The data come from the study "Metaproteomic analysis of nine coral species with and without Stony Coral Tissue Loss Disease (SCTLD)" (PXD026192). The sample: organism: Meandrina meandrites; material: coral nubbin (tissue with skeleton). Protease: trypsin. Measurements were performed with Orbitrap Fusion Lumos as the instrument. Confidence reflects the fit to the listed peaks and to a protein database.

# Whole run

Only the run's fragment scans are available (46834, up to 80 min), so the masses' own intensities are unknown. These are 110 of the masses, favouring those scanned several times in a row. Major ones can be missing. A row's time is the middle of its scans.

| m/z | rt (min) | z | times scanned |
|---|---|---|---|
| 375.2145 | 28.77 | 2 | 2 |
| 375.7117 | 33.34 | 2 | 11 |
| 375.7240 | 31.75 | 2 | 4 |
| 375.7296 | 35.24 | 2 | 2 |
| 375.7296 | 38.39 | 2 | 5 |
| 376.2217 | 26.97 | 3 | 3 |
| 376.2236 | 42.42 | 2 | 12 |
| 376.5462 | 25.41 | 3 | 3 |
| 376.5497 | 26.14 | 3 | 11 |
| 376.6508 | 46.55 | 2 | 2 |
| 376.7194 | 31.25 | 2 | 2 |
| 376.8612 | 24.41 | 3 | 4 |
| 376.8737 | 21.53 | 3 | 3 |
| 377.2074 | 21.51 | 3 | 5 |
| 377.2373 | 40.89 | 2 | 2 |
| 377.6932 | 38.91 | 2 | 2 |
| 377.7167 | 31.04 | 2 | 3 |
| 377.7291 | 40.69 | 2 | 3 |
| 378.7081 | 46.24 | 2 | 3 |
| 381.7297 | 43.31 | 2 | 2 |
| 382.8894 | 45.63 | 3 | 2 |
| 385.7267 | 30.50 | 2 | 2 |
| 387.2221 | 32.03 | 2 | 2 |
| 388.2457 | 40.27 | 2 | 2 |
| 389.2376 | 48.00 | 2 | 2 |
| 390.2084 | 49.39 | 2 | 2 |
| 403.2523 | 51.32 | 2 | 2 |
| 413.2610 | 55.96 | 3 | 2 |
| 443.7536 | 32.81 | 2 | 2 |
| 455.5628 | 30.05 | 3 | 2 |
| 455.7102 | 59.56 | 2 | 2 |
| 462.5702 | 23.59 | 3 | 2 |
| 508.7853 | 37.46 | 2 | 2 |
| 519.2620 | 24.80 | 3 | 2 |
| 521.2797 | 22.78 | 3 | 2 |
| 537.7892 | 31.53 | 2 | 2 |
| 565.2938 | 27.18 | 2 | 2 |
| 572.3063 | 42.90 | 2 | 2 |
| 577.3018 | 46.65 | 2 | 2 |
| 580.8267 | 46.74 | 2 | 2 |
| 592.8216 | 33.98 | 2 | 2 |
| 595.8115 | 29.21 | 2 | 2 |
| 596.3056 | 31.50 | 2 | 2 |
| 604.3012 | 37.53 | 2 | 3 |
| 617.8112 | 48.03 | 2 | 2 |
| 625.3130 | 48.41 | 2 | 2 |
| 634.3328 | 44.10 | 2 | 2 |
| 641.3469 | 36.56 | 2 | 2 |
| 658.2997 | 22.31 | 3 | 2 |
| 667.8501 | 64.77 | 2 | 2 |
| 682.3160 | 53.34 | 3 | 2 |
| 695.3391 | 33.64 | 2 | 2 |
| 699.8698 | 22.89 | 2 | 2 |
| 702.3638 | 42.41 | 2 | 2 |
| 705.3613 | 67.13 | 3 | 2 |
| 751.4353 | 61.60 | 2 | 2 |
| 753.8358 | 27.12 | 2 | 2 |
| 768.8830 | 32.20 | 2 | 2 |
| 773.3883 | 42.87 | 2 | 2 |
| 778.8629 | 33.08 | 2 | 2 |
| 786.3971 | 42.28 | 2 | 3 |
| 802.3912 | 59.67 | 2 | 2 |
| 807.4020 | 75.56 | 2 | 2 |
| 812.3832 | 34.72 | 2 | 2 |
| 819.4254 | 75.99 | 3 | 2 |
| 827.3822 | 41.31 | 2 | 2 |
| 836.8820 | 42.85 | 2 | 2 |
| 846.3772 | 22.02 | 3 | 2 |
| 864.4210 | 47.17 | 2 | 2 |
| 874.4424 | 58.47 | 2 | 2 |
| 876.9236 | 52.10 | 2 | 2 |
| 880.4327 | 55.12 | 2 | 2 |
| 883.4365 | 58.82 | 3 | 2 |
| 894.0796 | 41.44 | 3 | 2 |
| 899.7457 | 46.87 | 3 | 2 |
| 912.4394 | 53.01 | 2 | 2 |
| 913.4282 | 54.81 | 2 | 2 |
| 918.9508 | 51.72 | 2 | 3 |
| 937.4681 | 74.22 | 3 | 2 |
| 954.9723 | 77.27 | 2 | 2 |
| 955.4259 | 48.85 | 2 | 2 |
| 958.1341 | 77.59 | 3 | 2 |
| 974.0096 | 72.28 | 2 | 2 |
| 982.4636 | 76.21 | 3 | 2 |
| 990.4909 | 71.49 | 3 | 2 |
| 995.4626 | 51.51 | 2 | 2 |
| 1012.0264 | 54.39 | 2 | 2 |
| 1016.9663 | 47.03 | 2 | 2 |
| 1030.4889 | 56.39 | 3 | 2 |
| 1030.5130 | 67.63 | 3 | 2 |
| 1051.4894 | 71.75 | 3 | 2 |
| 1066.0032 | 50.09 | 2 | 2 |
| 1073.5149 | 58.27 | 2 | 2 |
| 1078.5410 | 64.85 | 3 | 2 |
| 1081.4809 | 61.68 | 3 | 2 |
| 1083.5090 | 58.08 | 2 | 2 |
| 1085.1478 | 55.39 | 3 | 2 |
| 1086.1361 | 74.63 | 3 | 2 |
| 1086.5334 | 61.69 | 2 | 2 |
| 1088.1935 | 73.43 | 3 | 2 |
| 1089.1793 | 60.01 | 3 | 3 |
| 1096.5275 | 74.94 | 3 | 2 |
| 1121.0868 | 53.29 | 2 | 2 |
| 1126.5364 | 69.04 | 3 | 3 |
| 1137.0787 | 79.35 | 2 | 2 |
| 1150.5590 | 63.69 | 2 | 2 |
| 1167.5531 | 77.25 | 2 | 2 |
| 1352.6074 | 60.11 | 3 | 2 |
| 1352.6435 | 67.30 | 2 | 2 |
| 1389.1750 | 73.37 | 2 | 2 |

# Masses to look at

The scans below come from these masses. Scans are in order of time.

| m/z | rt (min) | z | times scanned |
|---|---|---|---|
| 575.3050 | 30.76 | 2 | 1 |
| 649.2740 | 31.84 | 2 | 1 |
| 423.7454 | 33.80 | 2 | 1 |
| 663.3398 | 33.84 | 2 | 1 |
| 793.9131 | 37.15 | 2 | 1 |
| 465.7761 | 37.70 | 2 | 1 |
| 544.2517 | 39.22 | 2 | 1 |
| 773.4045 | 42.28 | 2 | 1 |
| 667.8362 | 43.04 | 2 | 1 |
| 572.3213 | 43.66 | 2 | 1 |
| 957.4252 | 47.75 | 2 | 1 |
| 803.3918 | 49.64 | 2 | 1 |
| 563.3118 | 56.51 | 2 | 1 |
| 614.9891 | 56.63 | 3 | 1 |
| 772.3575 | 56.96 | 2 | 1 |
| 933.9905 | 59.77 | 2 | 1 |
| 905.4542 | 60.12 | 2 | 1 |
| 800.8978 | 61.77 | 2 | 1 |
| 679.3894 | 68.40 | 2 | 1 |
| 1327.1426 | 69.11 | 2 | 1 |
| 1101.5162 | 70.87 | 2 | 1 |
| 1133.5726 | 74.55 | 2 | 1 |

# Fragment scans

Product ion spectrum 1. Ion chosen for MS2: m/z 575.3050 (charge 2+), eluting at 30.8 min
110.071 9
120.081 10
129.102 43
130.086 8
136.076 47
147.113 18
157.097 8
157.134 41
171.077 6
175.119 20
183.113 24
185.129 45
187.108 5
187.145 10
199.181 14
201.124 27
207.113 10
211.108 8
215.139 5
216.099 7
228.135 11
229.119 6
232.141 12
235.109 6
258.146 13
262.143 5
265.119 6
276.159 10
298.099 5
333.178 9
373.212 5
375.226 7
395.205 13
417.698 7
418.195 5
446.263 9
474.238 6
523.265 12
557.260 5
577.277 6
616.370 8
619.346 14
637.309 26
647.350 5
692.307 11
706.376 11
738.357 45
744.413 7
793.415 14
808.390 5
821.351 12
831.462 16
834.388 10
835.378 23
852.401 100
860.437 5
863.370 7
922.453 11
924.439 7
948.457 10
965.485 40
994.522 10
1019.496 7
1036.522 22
Labelled peaks: {"y1": 175.119, "y2": 232.141, "y3": 395.205, "y4": 523.265, "y5": 637.309, "y6": 738.357, "y7": 852.401, "y8": 965.485, "y9": 1036.522, "b2": 185.129, "y7-H2O": 834.388, "y7-NH3": 835.378, "y7-H2O++": 417.698, "y7-NH3++": 418.195, "y8-NH3": 948.457, "y8-H2O++": 474.238, "y9-NH3": 1019.496, "a2": 157.134, "internal-NT": 216.099, "internal-IN": 228.135, "immonium Y": 136.076}
Peptide: LAINTNQYGR, 99%

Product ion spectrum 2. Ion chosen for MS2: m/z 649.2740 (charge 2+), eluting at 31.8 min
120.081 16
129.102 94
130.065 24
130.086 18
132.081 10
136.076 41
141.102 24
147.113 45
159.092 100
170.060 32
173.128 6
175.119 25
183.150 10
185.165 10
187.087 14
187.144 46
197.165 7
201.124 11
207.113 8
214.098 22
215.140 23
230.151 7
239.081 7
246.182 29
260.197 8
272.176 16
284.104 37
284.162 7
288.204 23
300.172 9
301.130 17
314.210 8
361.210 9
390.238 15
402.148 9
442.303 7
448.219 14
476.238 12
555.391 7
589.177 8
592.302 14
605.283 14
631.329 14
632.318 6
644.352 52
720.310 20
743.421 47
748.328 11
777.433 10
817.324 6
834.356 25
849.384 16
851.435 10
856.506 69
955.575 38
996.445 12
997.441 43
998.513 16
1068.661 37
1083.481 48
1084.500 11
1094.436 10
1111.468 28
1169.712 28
Labelled peaks: {"y1": 147.113, "y2": 246.182, "y3": 361.210, "y4": 476.238, "y5": 605.283, "y6": 720.310, "y7": 834.356, "y9": 1111.468, "b2": 301.130, "y1-H2O": 129.102, "y1-NH3": 130.086, "y7-NH3": 817.324, "y9-NH3": 1094.436, "b2-NH3": 284.104, "immonium Y": 136.076, "immonium W": 159.092}
Peptide: WNYNDEDDVK, 99%
Probably mixed in: KTLVLVGAQGVGR, 2+, precursor 649.40. Ions: y1 175.119, b2 230.151, b4 442.303, b5 555.391, y7 644.352, y8 743.421, y9 856.506, y10 955.575, y11 1068.661, y12 1169.712

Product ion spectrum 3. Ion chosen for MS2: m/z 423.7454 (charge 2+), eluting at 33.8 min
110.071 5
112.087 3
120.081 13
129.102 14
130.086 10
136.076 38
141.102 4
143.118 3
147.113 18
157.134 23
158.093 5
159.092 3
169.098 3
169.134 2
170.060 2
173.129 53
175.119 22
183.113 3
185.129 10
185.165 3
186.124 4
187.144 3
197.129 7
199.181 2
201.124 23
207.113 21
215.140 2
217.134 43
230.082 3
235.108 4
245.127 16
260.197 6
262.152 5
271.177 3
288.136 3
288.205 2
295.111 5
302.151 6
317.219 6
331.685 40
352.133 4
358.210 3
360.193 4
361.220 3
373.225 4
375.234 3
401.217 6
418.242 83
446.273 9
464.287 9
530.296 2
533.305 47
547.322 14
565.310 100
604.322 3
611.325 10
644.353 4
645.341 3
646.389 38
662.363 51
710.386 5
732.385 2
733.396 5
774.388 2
Labelled peaks: {"y1": 175.119, "y2": 262.152, "y3": 361.220, "y4": 418.242, "y5": 565.310, "y6": 662.363, "y6++": 331.685, "y7": 733.396, "b2": 185.129, "y1-NH3": 158.093, "y2-NH3": 245.127, "y4-NH3": 401.217, "y6-H2O": 644.353, "y6-NH3": 645.341, "a2": 157.134, "internal-AP-CO": 141.102, "internal-AP": 169.098, "internal-PFG": 302.151, "immonium R-NH3": 112.087, "immonium F": 120.081}
Peptide: LAPFGVSR, 99%

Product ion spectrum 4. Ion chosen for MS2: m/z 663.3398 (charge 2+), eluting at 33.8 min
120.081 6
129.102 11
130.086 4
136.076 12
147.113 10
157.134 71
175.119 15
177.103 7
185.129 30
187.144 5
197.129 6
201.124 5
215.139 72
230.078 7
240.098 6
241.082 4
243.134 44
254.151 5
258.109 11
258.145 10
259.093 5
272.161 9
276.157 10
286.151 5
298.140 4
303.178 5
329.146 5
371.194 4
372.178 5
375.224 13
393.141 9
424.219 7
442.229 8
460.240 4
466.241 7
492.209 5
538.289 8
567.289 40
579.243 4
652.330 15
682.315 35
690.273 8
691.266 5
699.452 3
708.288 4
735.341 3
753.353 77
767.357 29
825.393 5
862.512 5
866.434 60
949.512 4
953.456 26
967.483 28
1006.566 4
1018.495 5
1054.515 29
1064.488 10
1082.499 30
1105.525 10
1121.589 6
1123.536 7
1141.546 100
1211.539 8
Labelled peaks: {"y1": 175.119, "y2": 303.178, "y3": 466.241, "y4": 567.289, "y5": 682.315, "y6": 753.353, "y7": 866.434, "y8": 967.483, "y9": 1054.515, "y10": 1141.546, "b2": 185.129, "b3": 272.161, "b5": 460.240, "y2-NH3": 286.151, "y6-H2O": 735.341, "y10-H2O": 1123.536, "b3-H2O": 254.151, "b5-H2O": 442.229, "a2": 157.134, "internal-TL-CO": 187.144, "internal-TL-H2O": 197.129, "internal-IS": 201.124, "internal-TL": 215.139, "immonium Y": 136.076}
Peptide: AISSTLADTYQR, 99%

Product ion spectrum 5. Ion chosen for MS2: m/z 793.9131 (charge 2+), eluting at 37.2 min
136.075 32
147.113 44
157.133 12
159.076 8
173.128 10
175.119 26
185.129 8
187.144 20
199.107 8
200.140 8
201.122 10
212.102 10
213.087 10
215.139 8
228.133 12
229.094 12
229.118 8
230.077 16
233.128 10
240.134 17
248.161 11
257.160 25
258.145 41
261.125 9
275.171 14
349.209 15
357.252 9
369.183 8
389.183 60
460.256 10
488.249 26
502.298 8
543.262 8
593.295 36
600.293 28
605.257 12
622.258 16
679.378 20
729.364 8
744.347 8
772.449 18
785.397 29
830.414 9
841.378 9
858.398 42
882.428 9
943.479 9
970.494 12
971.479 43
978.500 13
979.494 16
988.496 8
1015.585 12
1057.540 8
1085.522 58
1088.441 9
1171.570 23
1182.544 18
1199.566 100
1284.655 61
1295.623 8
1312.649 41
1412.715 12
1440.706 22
Labelled peaks: -
Peptide: none found

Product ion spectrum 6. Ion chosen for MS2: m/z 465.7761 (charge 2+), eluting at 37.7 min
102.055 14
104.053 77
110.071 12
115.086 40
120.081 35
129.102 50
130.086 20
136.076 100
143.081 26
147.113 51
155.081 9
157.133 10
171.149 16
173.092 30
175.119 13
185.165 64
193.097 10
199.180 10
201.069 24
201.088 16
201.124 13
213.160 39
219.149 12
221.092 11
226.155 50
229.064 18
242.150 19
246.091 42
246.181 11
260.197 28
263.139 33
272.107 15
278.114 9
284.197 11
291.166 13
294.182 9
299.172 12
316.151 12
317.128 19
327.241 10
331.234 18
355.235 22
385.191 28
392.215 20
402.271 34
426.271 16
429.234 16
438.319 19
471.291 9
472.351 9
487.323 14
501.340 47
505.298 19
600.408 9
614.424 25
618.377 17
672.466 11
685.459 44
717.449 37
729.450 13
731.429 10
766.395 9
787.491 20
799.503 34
Labelled peaks: {"y1": 147.113, "y2": 260.197, "y3": 331.234, "y4": 402.271, "y5": 501.340, "y6": 614.424, "y7": 685.459, "y8": 799.503, "b2": 246.091, "b3": 317.128, "y1-H2O": 129.102, "y1-NH3": 130.086, "b2-NH3": 229.064, "internal-VAA": 242.150, "internal-ALV": 284.197, "internal-NAL": 299.172, "internal-ALVA": 355.235, "immonium M": 104.053}
Peptide: MNALVAAIK, 99%

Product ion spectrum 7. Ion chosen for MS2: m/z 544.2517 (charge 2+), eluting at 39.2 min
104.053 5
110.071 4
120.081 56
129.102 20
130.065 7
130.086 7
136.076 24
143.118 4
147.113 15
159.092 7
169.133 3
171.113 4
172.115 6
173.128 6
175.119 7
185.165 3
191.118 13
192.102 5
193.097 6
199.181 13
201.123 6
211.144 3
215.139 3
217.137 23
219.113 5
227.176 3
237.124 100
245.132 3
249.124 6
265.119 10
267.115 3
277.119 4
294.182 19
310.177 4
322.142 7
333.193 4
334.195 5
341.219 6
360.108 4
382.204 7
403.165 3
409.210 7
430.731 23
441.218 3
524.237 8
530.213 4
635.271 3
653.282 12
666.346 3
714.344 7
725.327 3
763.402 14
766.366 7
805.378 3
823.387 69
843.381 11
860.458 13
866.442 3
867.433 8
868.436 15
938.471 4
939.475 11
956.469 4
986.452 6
Labelled peaks: {"y1": 147.113, "y2": 294.182, "y3": 409.210, "y4": 524.237, "y5": 653.282, "y6": 766.366, "y7": 823.387, "y8": 986.452, "b2": 265.119, "b3": 322.142, "y1-H2O": 129.102, "y1-NH3": 130.086, "y5-H2O": 635.271, "y7-H2O": 805.378, "a2": 237.124, "internal-GL-CO": 143.118, "internal-GL": 171.113, "internal-EN[+0.9840]D": 360.108, "immonium F": 120.081, "immonium Y": 136.076}
Peptide: TYGLEN[+0.9840]DFK, 99%

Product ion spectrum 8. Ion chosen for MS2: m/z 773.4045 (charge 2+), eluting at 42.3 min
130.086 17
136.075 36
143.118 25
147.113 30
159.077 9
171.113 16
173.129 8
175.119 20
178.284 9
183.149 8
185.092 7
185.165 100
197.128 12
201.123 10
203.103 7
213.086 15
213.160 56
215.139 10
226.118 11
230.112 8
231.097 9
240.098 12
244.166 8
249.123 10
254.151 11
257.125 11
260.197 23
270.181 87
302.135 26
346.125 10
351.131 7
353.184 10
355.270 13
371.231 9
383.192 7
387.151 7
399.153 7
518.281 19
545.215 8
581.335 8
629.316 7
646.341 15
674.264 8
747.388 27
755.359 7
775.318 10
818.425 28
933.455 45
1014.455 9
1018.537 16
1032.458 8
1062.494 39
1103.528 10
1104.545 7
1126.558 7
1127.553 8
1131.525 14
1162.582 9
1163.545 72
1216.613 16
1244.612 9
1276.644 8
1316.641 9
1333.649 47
Labelled peaks: {"y1": 147.113, "y2": 260.197, "y4": 518.281, "y5": 646.341, "y6": 747.388, "y7": 818.425, "y8": 933.455, "y9": 1062.494, "y10": 1163.545, "y12": 1333.649, "b2": 213.160, "b3": 270.181, "y1-NH3": 130.086, "y3-H2O": 371.231, "y5-NH3": 629.316, "a2": 185.165, "internal-LG-CO": 143.118, "internal-LG": 171.113, "internal-LT-H2O": 197.128, "internal-TE-CO": 203.103, "internal-TE-H2O": 213.086, "internal-LT": 215.139, "internal-TQ": 230.112, "internal-TE": 231.097, "internal-TED": 346.125, "internal-QEE": 387.151}
Peptide: VLGLTEDATQEEIK, 99%

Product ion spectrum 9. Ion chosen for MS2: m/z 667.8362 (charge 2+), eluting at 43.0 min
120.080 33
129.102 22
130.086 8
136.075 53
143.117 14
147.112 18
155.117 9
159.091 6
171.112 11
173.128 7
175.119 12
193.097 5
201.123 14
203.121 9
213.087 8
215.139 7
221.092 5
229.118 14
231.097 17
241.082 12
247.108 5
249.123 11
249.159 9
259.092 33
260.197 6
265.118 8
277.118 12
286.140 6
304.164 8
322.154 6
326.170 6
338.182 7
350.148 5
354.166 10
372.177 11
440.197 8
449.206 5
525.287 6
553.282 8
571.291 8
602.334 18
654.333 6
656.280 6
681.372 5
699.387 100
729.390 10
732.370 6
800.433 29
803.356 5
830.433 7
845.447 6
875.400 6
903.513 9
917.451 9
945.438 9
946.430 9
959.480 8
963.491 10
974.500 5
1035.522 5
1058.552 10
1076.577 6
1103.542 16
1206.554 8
Labelled peaks: {"y1": 147.112, "y2": 260.197, "y5": 602.334, "y6": 699.387, "y7": 800.433, "y8": 963.491, "y9": 1076.577, "b2": 259.092, "b3": 372.177, "y1-H2O": 129.102, "y1-NH3": 130.086, "b2-H2O": 241.082, "b3-H2O": 354.166, "a2": 231.097, "internal-YT-H2O": 247.108, "internal-YT": 265.118, "internal-PPMN": 440.197, "internal-PPMNI": 553.282, "immonium Y": 136.075}
Peptide: EELYTPPMNIK, 99%

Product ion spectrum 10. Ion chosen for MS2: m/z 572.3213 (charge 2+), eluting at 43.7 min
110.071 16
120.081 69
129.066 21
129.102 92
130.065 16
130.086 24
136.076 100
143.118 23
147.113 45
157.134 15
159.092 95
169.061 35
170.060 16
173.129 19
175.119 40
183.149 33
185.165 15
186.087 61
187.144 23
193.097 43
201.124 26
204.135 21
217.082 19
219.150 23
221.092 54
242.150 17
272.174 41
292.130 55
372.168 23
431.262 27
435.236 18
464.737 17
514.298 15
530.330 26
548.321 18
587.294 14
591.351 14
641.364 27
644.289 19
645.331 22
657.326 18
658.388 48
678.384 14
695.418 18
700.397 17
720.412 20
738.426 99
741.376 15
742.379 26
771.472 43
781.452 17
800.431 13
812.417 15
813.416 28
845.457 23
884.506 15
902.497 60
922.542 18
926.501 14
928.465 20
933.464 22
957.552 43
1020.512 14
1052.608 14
Labelled peaks: {"y1": 147.113, "y2": 204.135, "y4": 431.262, "y5": 530.330, "y6": 658.388, "y7": 771.472, "y8": 957.552, "b2": 186.087, "b3": 372.168, "y1-H2O": 129.102, "y1-NH3": 130.086, "y6-NH3": 641.364, "b2-NH3": 169.061, "immonium W": 159.092}
Peptide: GQWIQVNLGK as its M+1 isotope, 99%

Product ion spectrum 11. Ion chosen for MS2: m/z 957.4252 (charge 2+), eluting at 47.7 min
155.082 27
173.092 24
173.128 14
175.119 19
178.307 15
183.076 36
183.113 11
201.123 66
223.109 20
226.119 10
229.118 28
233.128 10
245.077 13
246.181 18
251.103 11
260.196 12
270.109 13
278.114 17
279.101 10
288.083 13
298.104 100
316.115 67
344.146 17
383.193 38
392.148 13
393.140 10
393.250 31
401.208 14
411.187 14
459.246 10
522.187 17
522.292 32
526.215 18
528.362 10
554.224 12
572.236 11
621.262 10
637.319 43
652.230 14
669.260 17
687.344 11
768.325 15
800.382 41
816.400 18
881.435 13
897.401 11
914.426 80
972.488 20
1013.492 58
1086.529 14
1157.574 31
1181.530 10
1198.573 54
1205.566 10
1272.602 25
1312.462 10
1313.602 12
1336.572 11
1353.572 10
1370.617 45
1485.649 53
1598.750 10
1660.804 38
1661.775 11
Labelled peaks: {"y2": 246.181, "y3": 393.250, "y4": 522.292, "y5": 637.319, "y6": 800.382, "y7": 914.426, "b3": 316.115, "y7-NH3": 897.401, "b2-H2O": 183.076, "b3-H2O": 298.104, "a2": 173.092, "internal-DGD": 288.083, "internal-DEF": 392.148, "internal-NYD": 393.140, "internal-NYDE": 522.187}
Peptide: EADVDGDGQINYDEFVK, 90%

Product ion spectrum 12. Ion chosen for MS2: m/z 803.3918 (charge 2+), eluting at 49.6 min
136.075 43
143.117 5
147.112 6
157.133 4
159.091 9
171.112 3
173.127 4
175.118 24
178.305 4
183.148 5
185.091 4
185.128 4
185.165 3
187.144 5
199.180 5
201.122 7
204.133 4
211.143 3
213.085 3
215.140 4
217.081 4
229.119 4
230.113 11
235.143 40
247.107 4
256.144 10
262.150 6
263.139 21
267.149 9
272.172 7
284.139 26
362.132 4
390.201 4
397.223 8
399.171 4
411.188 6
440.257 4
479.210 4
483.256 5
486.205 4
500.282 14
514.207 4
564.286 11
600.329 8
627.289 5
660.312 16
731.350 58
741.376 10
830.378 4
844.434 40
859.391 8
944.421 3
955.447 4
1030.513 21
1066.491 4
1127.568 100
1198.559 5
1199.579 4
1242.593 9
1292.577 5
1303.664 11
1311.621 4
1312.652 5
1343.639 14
Labelled peaks: {"y1": 175.118, "y4": 500.282, "y5": 660.312, "y6": 731.350, "y7": 844.434, "y8": 1030.513, "y9": 1127.568, "y9++": 564.286, "y10": 1242.593, "y11": 1343.639, "b2": 263.139, "b4": 479.210, "y4-NH3": 483.256, "a2": 235.143, "internal-IA-CO": 157.133, "internal-PI-CO": 183.148, "internal-DP-CO": 185.091, "internal-IA": 185.128, "internal-ID-CO": 201.122, "internal-PI": 211.143, "internal-DP": 213.085, "internal-TD": 217.081, "internal-ID": 229.119, "internal-PW-CO": 256.144, "internal-PW": 284.139, "internal-PWI": 397.223, "immonium Y": 136.075, "immonium W": 159.091}
Peptide: VYTDPWIAC[+57.0215]PIDR, 99%

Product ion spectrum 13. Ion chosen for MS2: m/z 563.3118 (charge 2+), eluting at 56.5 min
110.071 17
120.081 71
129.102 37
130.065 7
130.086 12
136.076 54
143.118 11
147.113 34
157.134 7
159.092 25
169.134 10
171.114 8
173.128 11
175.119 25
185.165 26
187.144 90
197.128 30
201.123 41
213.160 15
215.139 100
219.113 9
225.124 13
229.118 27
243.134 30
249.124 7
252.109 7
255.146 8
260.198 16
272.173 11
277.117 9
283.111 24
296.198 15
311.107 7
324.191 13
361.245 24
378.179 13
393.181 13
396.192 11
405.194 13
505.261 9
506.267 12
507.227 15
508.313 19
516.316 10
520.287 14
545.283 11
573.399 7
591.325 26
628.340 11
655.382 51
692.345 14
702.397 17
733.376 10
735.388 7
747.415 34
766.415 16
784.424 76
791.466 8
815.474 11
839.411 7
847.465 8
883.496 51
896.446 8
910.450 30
Labelled peaks: {"y1": 147.113, "y2": 260.198, "y3": 361.245, "y4": 508.313, "y5": 655.382, "y6": 784.424, "y7": 883.496, "b2": 243.134, "y1-H2O": 129.102, "y1-NH3": 130.086, "y6-H2O": 766.415, "b2-H2O": 225.124, "b3-H2O": 324.191, "a2": 215.139, "internal-FFT-H2O": 378.179, "internal-FFT": 396.192, "immonium F": 120.081}
Peptide: ELVEFFTIK, 99%

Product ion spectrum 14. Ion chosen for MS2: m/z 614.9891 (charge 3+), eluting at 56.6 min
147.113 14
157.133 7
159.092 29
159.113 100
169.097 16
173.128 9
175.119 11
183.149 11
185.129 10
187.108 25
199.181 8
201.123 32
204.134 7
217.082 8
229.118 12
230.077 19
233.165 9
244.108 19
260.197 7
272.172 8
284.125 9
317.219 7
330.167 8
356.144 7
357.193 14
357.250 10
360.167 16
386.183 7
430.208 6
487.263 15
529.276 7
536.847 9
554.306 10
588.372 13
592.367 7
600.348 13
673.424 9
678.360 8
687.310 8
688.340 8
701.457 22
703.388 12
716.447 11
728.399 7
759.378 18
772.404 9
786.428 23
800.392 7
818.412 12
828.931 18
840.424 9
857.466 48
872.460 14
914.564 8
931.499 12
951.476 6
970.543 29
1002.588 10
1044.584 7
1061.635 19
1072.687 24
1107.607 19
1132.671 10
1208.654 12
Labelled peaks: {"y1": 175.119, "y2": 272.172, "y4": 487.263, "y5": 600.348, "y6": 786.428, "y7": 857.466, "y8": 970.543, "y9": 1107.607, "y9++": 554.306, "y10": 1208.654, "y11++": 678.360, "y14++": 828.931, "b2": 187.108, "b10++": 529.276, "b2-H2O": 169.097, "b3-H2O": 284.125, "a2": 159.113, "internal-LA-CO": 157.133, "internal-LA": 185.129, "internal-FTH": 386.183, "immonium W": 159.092}
Peptide: SVDSVFTHLAWINTPR, 99%

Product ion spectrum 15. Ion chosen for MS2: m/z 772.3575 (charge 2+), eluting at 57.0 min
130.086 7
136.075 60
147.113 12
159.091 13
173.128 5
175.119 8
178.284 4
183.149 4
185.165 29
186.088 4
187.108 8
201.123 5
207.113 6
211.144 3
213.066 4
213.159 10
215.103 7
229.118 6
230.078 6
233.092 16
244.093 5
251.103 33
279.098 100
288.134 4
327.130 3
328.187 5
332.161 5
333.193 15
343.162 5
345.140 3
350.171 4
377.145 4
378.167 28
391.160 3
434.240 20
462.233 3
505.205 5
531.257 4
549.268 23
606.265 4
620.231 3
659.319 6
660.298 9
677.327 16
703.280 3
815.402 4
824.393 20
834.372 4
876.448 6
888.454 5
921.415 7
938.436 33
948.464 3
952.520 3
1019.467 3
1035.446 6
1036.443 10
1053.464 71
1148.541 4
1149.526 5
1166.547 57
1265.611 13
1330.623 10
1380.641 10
Labelled peaks: {"y1": 147.113, "y2": 333.193, "y3": 434.240, "y4": 549.268, "y5": 677.327, "y6": 824.393, "y7": 938.436, "y8": 1053.464, "y9": 1166.547, "y10": 1265.611, "y11": 1380.641, "b2": 279.098, "b3": 378.167, "y1-NH3": 130.086, "y4-H2O": 531.257, "y5-H2O": 659.319, "y5-NH3": 660.298, "y7-NH3": 921.415, "y8-H2O": 1035.446, "y8-NH3": 1036.443, "y9-H2O": 1148.541, "y9-NH3": 1149.526, "a2": 251.103, "a3": 350.171, "internal-VL-CO": 185.165, "internal-DV-CO": 187.108, "internal-LD-CO": 201.123, "internal-VL": 213.159, "internal-DV": 215.103, "internal-LD": 229.118, "internal-DN": 230.078, "internal-QD": 244.093, "internal-TW": 288.134, "internal-QDT-H2O": 327.130, "internal-DVL": 328.187, "internal-LDN": 343.162, "internal-QDT": 345.140, "internal-DNF": 377.145, "internal-FQD": 391.160, "internal-DNFQ": 505.205, "immonium Y": 136.075, "immonium W": 159.091}
Peptide: YDVLDNFQDTWK, 99%

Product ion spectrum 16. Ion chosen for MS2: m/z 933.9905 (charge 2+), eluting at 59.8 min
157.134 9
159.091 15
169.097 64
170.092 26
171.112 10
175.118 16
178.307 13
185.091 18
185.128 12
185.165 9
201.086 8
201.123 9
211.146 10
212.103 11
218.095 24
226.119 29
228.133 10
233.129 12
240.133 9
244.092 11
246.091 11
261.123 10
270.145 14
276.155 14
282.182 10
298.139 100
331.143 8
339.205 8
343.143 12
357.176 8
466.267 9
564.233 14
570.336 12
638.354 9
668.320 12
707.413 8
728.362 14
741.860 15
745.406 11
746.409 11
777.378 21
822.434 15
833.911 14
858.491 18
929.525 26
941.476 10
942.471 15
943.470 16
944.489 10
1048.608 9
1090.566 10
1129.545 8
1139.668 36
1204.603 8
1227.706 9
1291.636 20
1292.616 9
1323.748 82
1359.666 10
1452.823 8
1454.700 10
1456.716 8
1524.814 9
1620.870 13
Labelled peaks: {"y2": 276.155, "y6": 745.406, "y7": 858.491, "y8": 929.525, "y10": 1139.668, "y10++": 570.336, "y12": 1323.748, "y15": 1620.870, "b2": 246.091, "b3": 343.143, "a2": 218.095, "internal-PLA": 282.182, "internal-PAE": 298.139, "internal-LQD": 357.176, "internal-PSPLA": 466.267, "internal-PLALQD": 638.354, "y6 iso1": 746.409}
Peptide: NMPAEPSPLALQDLIEK as its M+1 isotope, 99%

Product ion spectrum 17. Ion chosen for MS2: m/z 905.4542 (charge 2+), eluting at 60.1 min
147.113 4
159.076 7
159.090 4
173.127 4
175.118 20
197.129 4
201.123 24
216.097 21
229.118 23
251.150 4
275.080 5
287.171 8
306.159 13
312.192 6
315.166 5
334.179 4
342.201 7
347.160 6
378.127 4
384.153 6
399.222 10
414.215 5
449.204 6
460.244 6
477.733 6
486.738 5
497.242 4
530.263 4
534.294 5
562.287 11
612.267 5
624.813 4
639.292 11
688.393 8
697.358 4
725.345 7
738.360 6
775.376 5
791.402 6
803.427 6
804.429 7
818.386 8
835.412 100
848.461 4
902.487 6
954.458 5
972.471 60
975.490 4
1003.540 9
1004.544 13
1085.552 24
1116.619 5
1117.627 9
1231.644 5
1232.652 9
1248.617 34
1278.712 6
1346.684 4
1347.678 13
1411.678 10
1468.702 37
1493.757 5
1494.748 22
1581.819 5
Labelled peaks: {"y1": 175.118, "y2": 306.159, "y5": 639.292, "y6": 738.360, "y7": 835.412, "y8": 972.471, "y8++": 486.738, "y9": 1085.552, "y10": 1248.617, "y10++": 624.813, "y11": 1411.678, "y12": 1468.702, "y13++": 791.402, "b2": 229.118, "b3": 342.201, "b4": 399.222, "b5": 562.287, "b6": 725.345, "b8": 975.490, "b14++": 818.386, "y8-H2O": 954.458, "y8-H2O++": 477.733, "a2": 201.123, "a5": 534.294, "a6": 697.358, "internal-PV": 197.129, "internal-IH": 251.150, "internal-GYY": 384.153, "internal-YIH": 414.215, "internal-IGYY": 497.242, "internal-PVGFE": 530.263}
Peptide: DLIGYYIHPVGFEMR, 99%

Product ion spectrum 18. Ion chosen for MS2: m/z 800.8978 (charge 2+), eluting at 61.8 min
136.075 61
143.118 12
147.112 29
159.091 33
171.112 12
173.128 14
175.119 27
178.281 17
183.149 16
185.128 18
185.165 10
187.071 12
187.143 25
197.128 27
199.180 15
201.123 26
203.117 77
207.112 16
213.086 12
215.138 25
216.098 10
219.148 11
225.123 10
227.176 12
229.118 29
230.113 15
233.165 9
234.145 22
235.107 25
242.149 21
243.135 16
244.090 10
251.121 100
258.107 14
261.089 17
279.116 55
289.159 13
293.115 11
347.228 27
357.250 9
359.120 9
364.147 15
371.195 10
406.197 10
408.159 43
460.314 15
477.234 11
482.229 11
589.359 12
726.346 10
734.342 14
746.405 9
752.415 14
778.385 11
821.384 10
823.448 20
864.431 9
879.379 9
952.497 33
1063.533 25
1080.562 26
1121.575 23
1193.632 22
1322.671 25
Labelled peaks: {"y1": 147.112, "y2": 234.145, "y3": 347.228, "y4": 460.314, "y5": 589.359, "y6": 752.415, "y7": 823.448, "y8": 952.497, "y9": 1080.562, "y10": 1193.632, "y11": 1322.671, "b2": 279.116, "b3": 408.159, "y9-NH3": 1063.533, "a2": 251.121, "internal-LS-CO": 173.128, "internal-IL-CO": 199.180, "internal-LS": 201.123, "internal-AY-CO": 207.112, "internal-EI-CO": 215.138, "internal-EI-H2O": 225.123, "internal-IL": 227.176, "internal-QE-CO": 230.113, "internal-AY": 235.107, "internal-IQ": 242.149, "internal-EI": 243.135, "internal-QE": 258.107, "internal-ME": 261.089, "internal-YE": 293.115, "internal-EAY": 364.147, "internal-YEI": 406.197, "internal-AYEI": 477.234, "immonium Y": 136.075}
Peptide: FMEIQEAYEILSK, 99%

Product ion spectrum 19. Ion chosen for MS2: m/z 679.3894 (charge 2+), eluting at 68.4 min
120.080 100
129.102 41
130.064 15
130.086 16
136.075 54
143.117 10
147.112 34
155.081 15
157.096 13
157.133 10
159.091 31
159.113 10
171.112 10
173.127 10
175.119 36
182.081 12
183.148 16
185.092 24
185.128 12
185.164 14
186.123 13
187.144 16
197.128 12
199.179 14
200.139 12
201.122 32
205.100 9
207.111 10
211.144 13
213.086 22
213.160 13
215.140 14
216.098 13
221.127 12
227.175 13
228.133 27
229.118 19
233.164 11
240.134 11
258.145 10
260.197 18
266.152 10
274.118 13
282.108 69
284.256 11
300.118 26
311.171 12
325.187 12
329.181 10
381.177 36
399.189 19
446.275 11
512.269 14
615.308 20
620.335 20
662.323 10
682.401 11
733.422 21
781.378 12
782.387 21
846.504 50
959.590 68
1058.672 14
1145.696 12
Labelled peaks: {"y1": 147.112, "y2": 260.197, "y3": 446.275, "y5": 620.335, "y6": 733.422, "y7": 846.504, "y8": 959.590, "y10": 1145.696, "b2": 213.086, "b3": 300.118, "b4": 399.189, "b5": 512.269, "y1-H2O": 129.102, "y1-NH3": 130.086, "b3-H2O": 282.108, "b4-H2O": 381.177, "a2": 185.092, "immonium W": 159.091}
Peptide: DPSVIILSSWLK, 99%

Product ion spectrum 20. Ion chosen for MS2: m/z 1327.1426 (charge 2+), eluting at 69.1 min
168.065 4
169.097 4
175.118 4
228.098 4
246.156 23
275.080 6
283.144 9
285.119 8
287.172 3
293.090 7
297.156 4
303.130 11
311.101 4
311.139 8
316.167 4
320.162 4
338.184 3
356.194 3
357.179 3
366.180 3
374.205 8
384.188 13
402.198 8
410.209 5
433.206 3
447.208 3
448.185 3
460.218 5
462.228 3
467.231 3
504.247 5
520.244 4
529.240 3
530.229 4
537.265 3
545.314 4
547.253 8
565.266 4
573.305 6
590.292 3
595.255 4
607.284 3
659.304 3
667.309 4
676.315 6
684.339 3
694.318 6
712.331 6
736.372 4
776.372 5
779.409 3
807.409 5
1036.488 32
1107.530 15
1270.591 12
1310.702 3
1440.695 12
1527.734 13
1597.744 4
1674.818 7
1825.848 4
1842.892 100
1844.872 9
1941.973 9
Labelled peaks: {"y1": 175.118, "y2": 246.156, "y4": 462.228, "y5": 590.292, "y6": 776.372, "y8": 1036.488, "y9": 1107.530, "y12": 1440.695, "y13": 1527.734, "y14": 1674.818, "y16": 1842.892, "y17": 1941.973, "b4": 303.130, "b5": 402.198, "b6": 565.266, "b7": 712.331, "b13": 1270.591, "y16-NH3": 1825.848, "b3-H2O": 228.098, "b4-H2O": 285.119, "b5-H2O": 384.188, "b6-H2O": 547.253, "b7-H2O": 694.318, "a5": 374.205, "a6": 537.265, "a7": 684.339, "internal-PA": 169.097, "internal-YF-CO": 283.144, "internal-YF": 311.139, "internal-PAF": 316.167, "internal-GVY": 320.162, "internal-VYF": 410.209, "internal-PYW": 447.208, "internal-PAFSG": 460.218, "internal-GVYF": 467.231, "internal-PAFSGL": 573.305, "internal-PYWQT": 676.315}
Peptide: SSAGVYFVPAFSGLYAPYWQTDAR, 99%

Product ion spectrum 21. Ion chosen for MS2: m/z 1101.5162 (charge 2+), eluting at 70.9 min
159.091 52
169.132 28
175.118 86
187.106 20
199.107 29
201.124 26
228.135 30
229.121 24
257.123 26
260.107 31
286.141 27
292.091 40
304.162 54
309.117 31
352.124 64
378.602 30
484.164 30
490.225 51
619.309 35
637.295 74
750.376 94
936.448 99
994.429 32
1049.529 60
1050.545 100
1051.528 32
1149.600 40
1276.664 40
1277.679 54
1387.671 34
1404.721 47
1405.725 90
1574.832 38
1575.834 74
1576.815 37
Labelled peaks: -
Peptide: unknown

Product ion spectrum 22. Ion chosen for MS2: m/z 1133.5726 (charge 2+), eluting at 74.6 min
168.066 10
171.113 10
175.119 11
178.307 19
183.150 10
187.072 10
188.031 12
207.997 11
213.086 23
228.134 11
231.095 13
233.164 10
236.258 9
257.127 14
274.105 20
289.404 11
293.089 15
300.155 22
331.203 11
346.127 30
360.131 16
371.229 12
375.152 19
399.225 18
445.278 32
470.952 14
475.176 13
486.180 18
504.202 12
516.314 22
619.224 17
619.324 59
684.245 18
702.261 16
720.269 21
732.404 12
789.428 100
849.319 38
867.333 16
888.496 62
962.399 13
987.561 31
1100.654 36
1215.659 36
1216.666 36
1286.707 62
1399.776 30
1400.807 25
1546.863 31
Labelled peaks: {"y4": 445.278, "y5": 516.314, "y6": 619.324, "y7": 732.404, "y8": 789.428, "y9": 888.496, "y10": 987.561, "y11": 1100.654, "y12": 1215.659, "y13": 1286.707, "y14": 1399.776, "y15": 1546.863, "b3": 274.105, "b4": 375.152, "b5": 504.202, "b6": 619.224, "b7": 720.269, "b8": 867.333, "y3-NH3": 371.229, "b5-H2O": 486.180, "b7-H2O": 702.261, "b8-H2O": 849.319, "b9-H2O": 962.399, "internal-GL": 171.113, "internal-GE": 187.072, "internal-IAD": 300.155, "internal-TED": 346.127, "internal-CAGQ": 360.131, "internal-ADLV": 399.225, "y12 iso1": 1216.666}
Peptide: SGETEDTFIADLVVGLCAGQIK, 99%

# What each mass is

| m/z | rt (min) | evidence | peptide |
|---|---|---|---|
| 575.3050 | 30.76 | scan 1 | LAINTNQYGR |
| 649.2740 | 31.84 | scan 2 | WNYNDEDDVK |
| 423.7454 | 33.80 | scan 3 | LAPFGVSR |
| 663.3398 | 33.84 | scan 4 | AISSTLADTYQR |
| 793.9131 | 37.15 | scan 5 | unknown |
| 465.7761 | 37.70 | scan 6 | MNALVAAIK |
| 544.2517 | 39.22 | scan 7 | TYGLEN[+0.9840]DFK |
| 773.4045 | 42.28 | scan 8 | VLGLTEDATQEEIK |
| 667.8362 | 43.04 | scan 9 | EELYTPPMNIK |
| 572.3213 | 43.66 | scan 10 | GQWIQVNLGK as its M+1 isotope |
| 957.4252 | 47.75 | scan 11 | EADVDGDGQINYDEFVK |
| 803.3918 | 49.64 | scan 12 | VYTDPWIAC[+57.0215]PIDR |
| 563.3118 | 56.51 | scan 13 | ELVEFFTIK |
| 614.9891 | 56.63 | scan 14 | SVDSVFTHLAWINTPR |
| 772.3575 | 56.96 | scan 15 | YDVLDNFQDTWK |
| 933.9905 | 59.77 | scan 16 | NMPAEPSPLALQDLIEK as its M+1 isotope |
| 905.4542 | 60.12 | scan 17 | DLIGYYIHPVGFEMR |
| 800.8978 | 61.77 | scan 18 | FMEIQEAYEILSK |
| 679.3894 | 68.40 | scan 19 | DPSVIILSSWLK |
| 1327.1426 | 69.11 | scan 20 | SSAGVYFVPAFSGLYAPYWQTDAR |
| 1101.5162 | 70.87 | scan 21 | unknown |
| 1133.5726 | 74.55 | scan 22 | SGETEDTFIADLVVGLCAGQIK |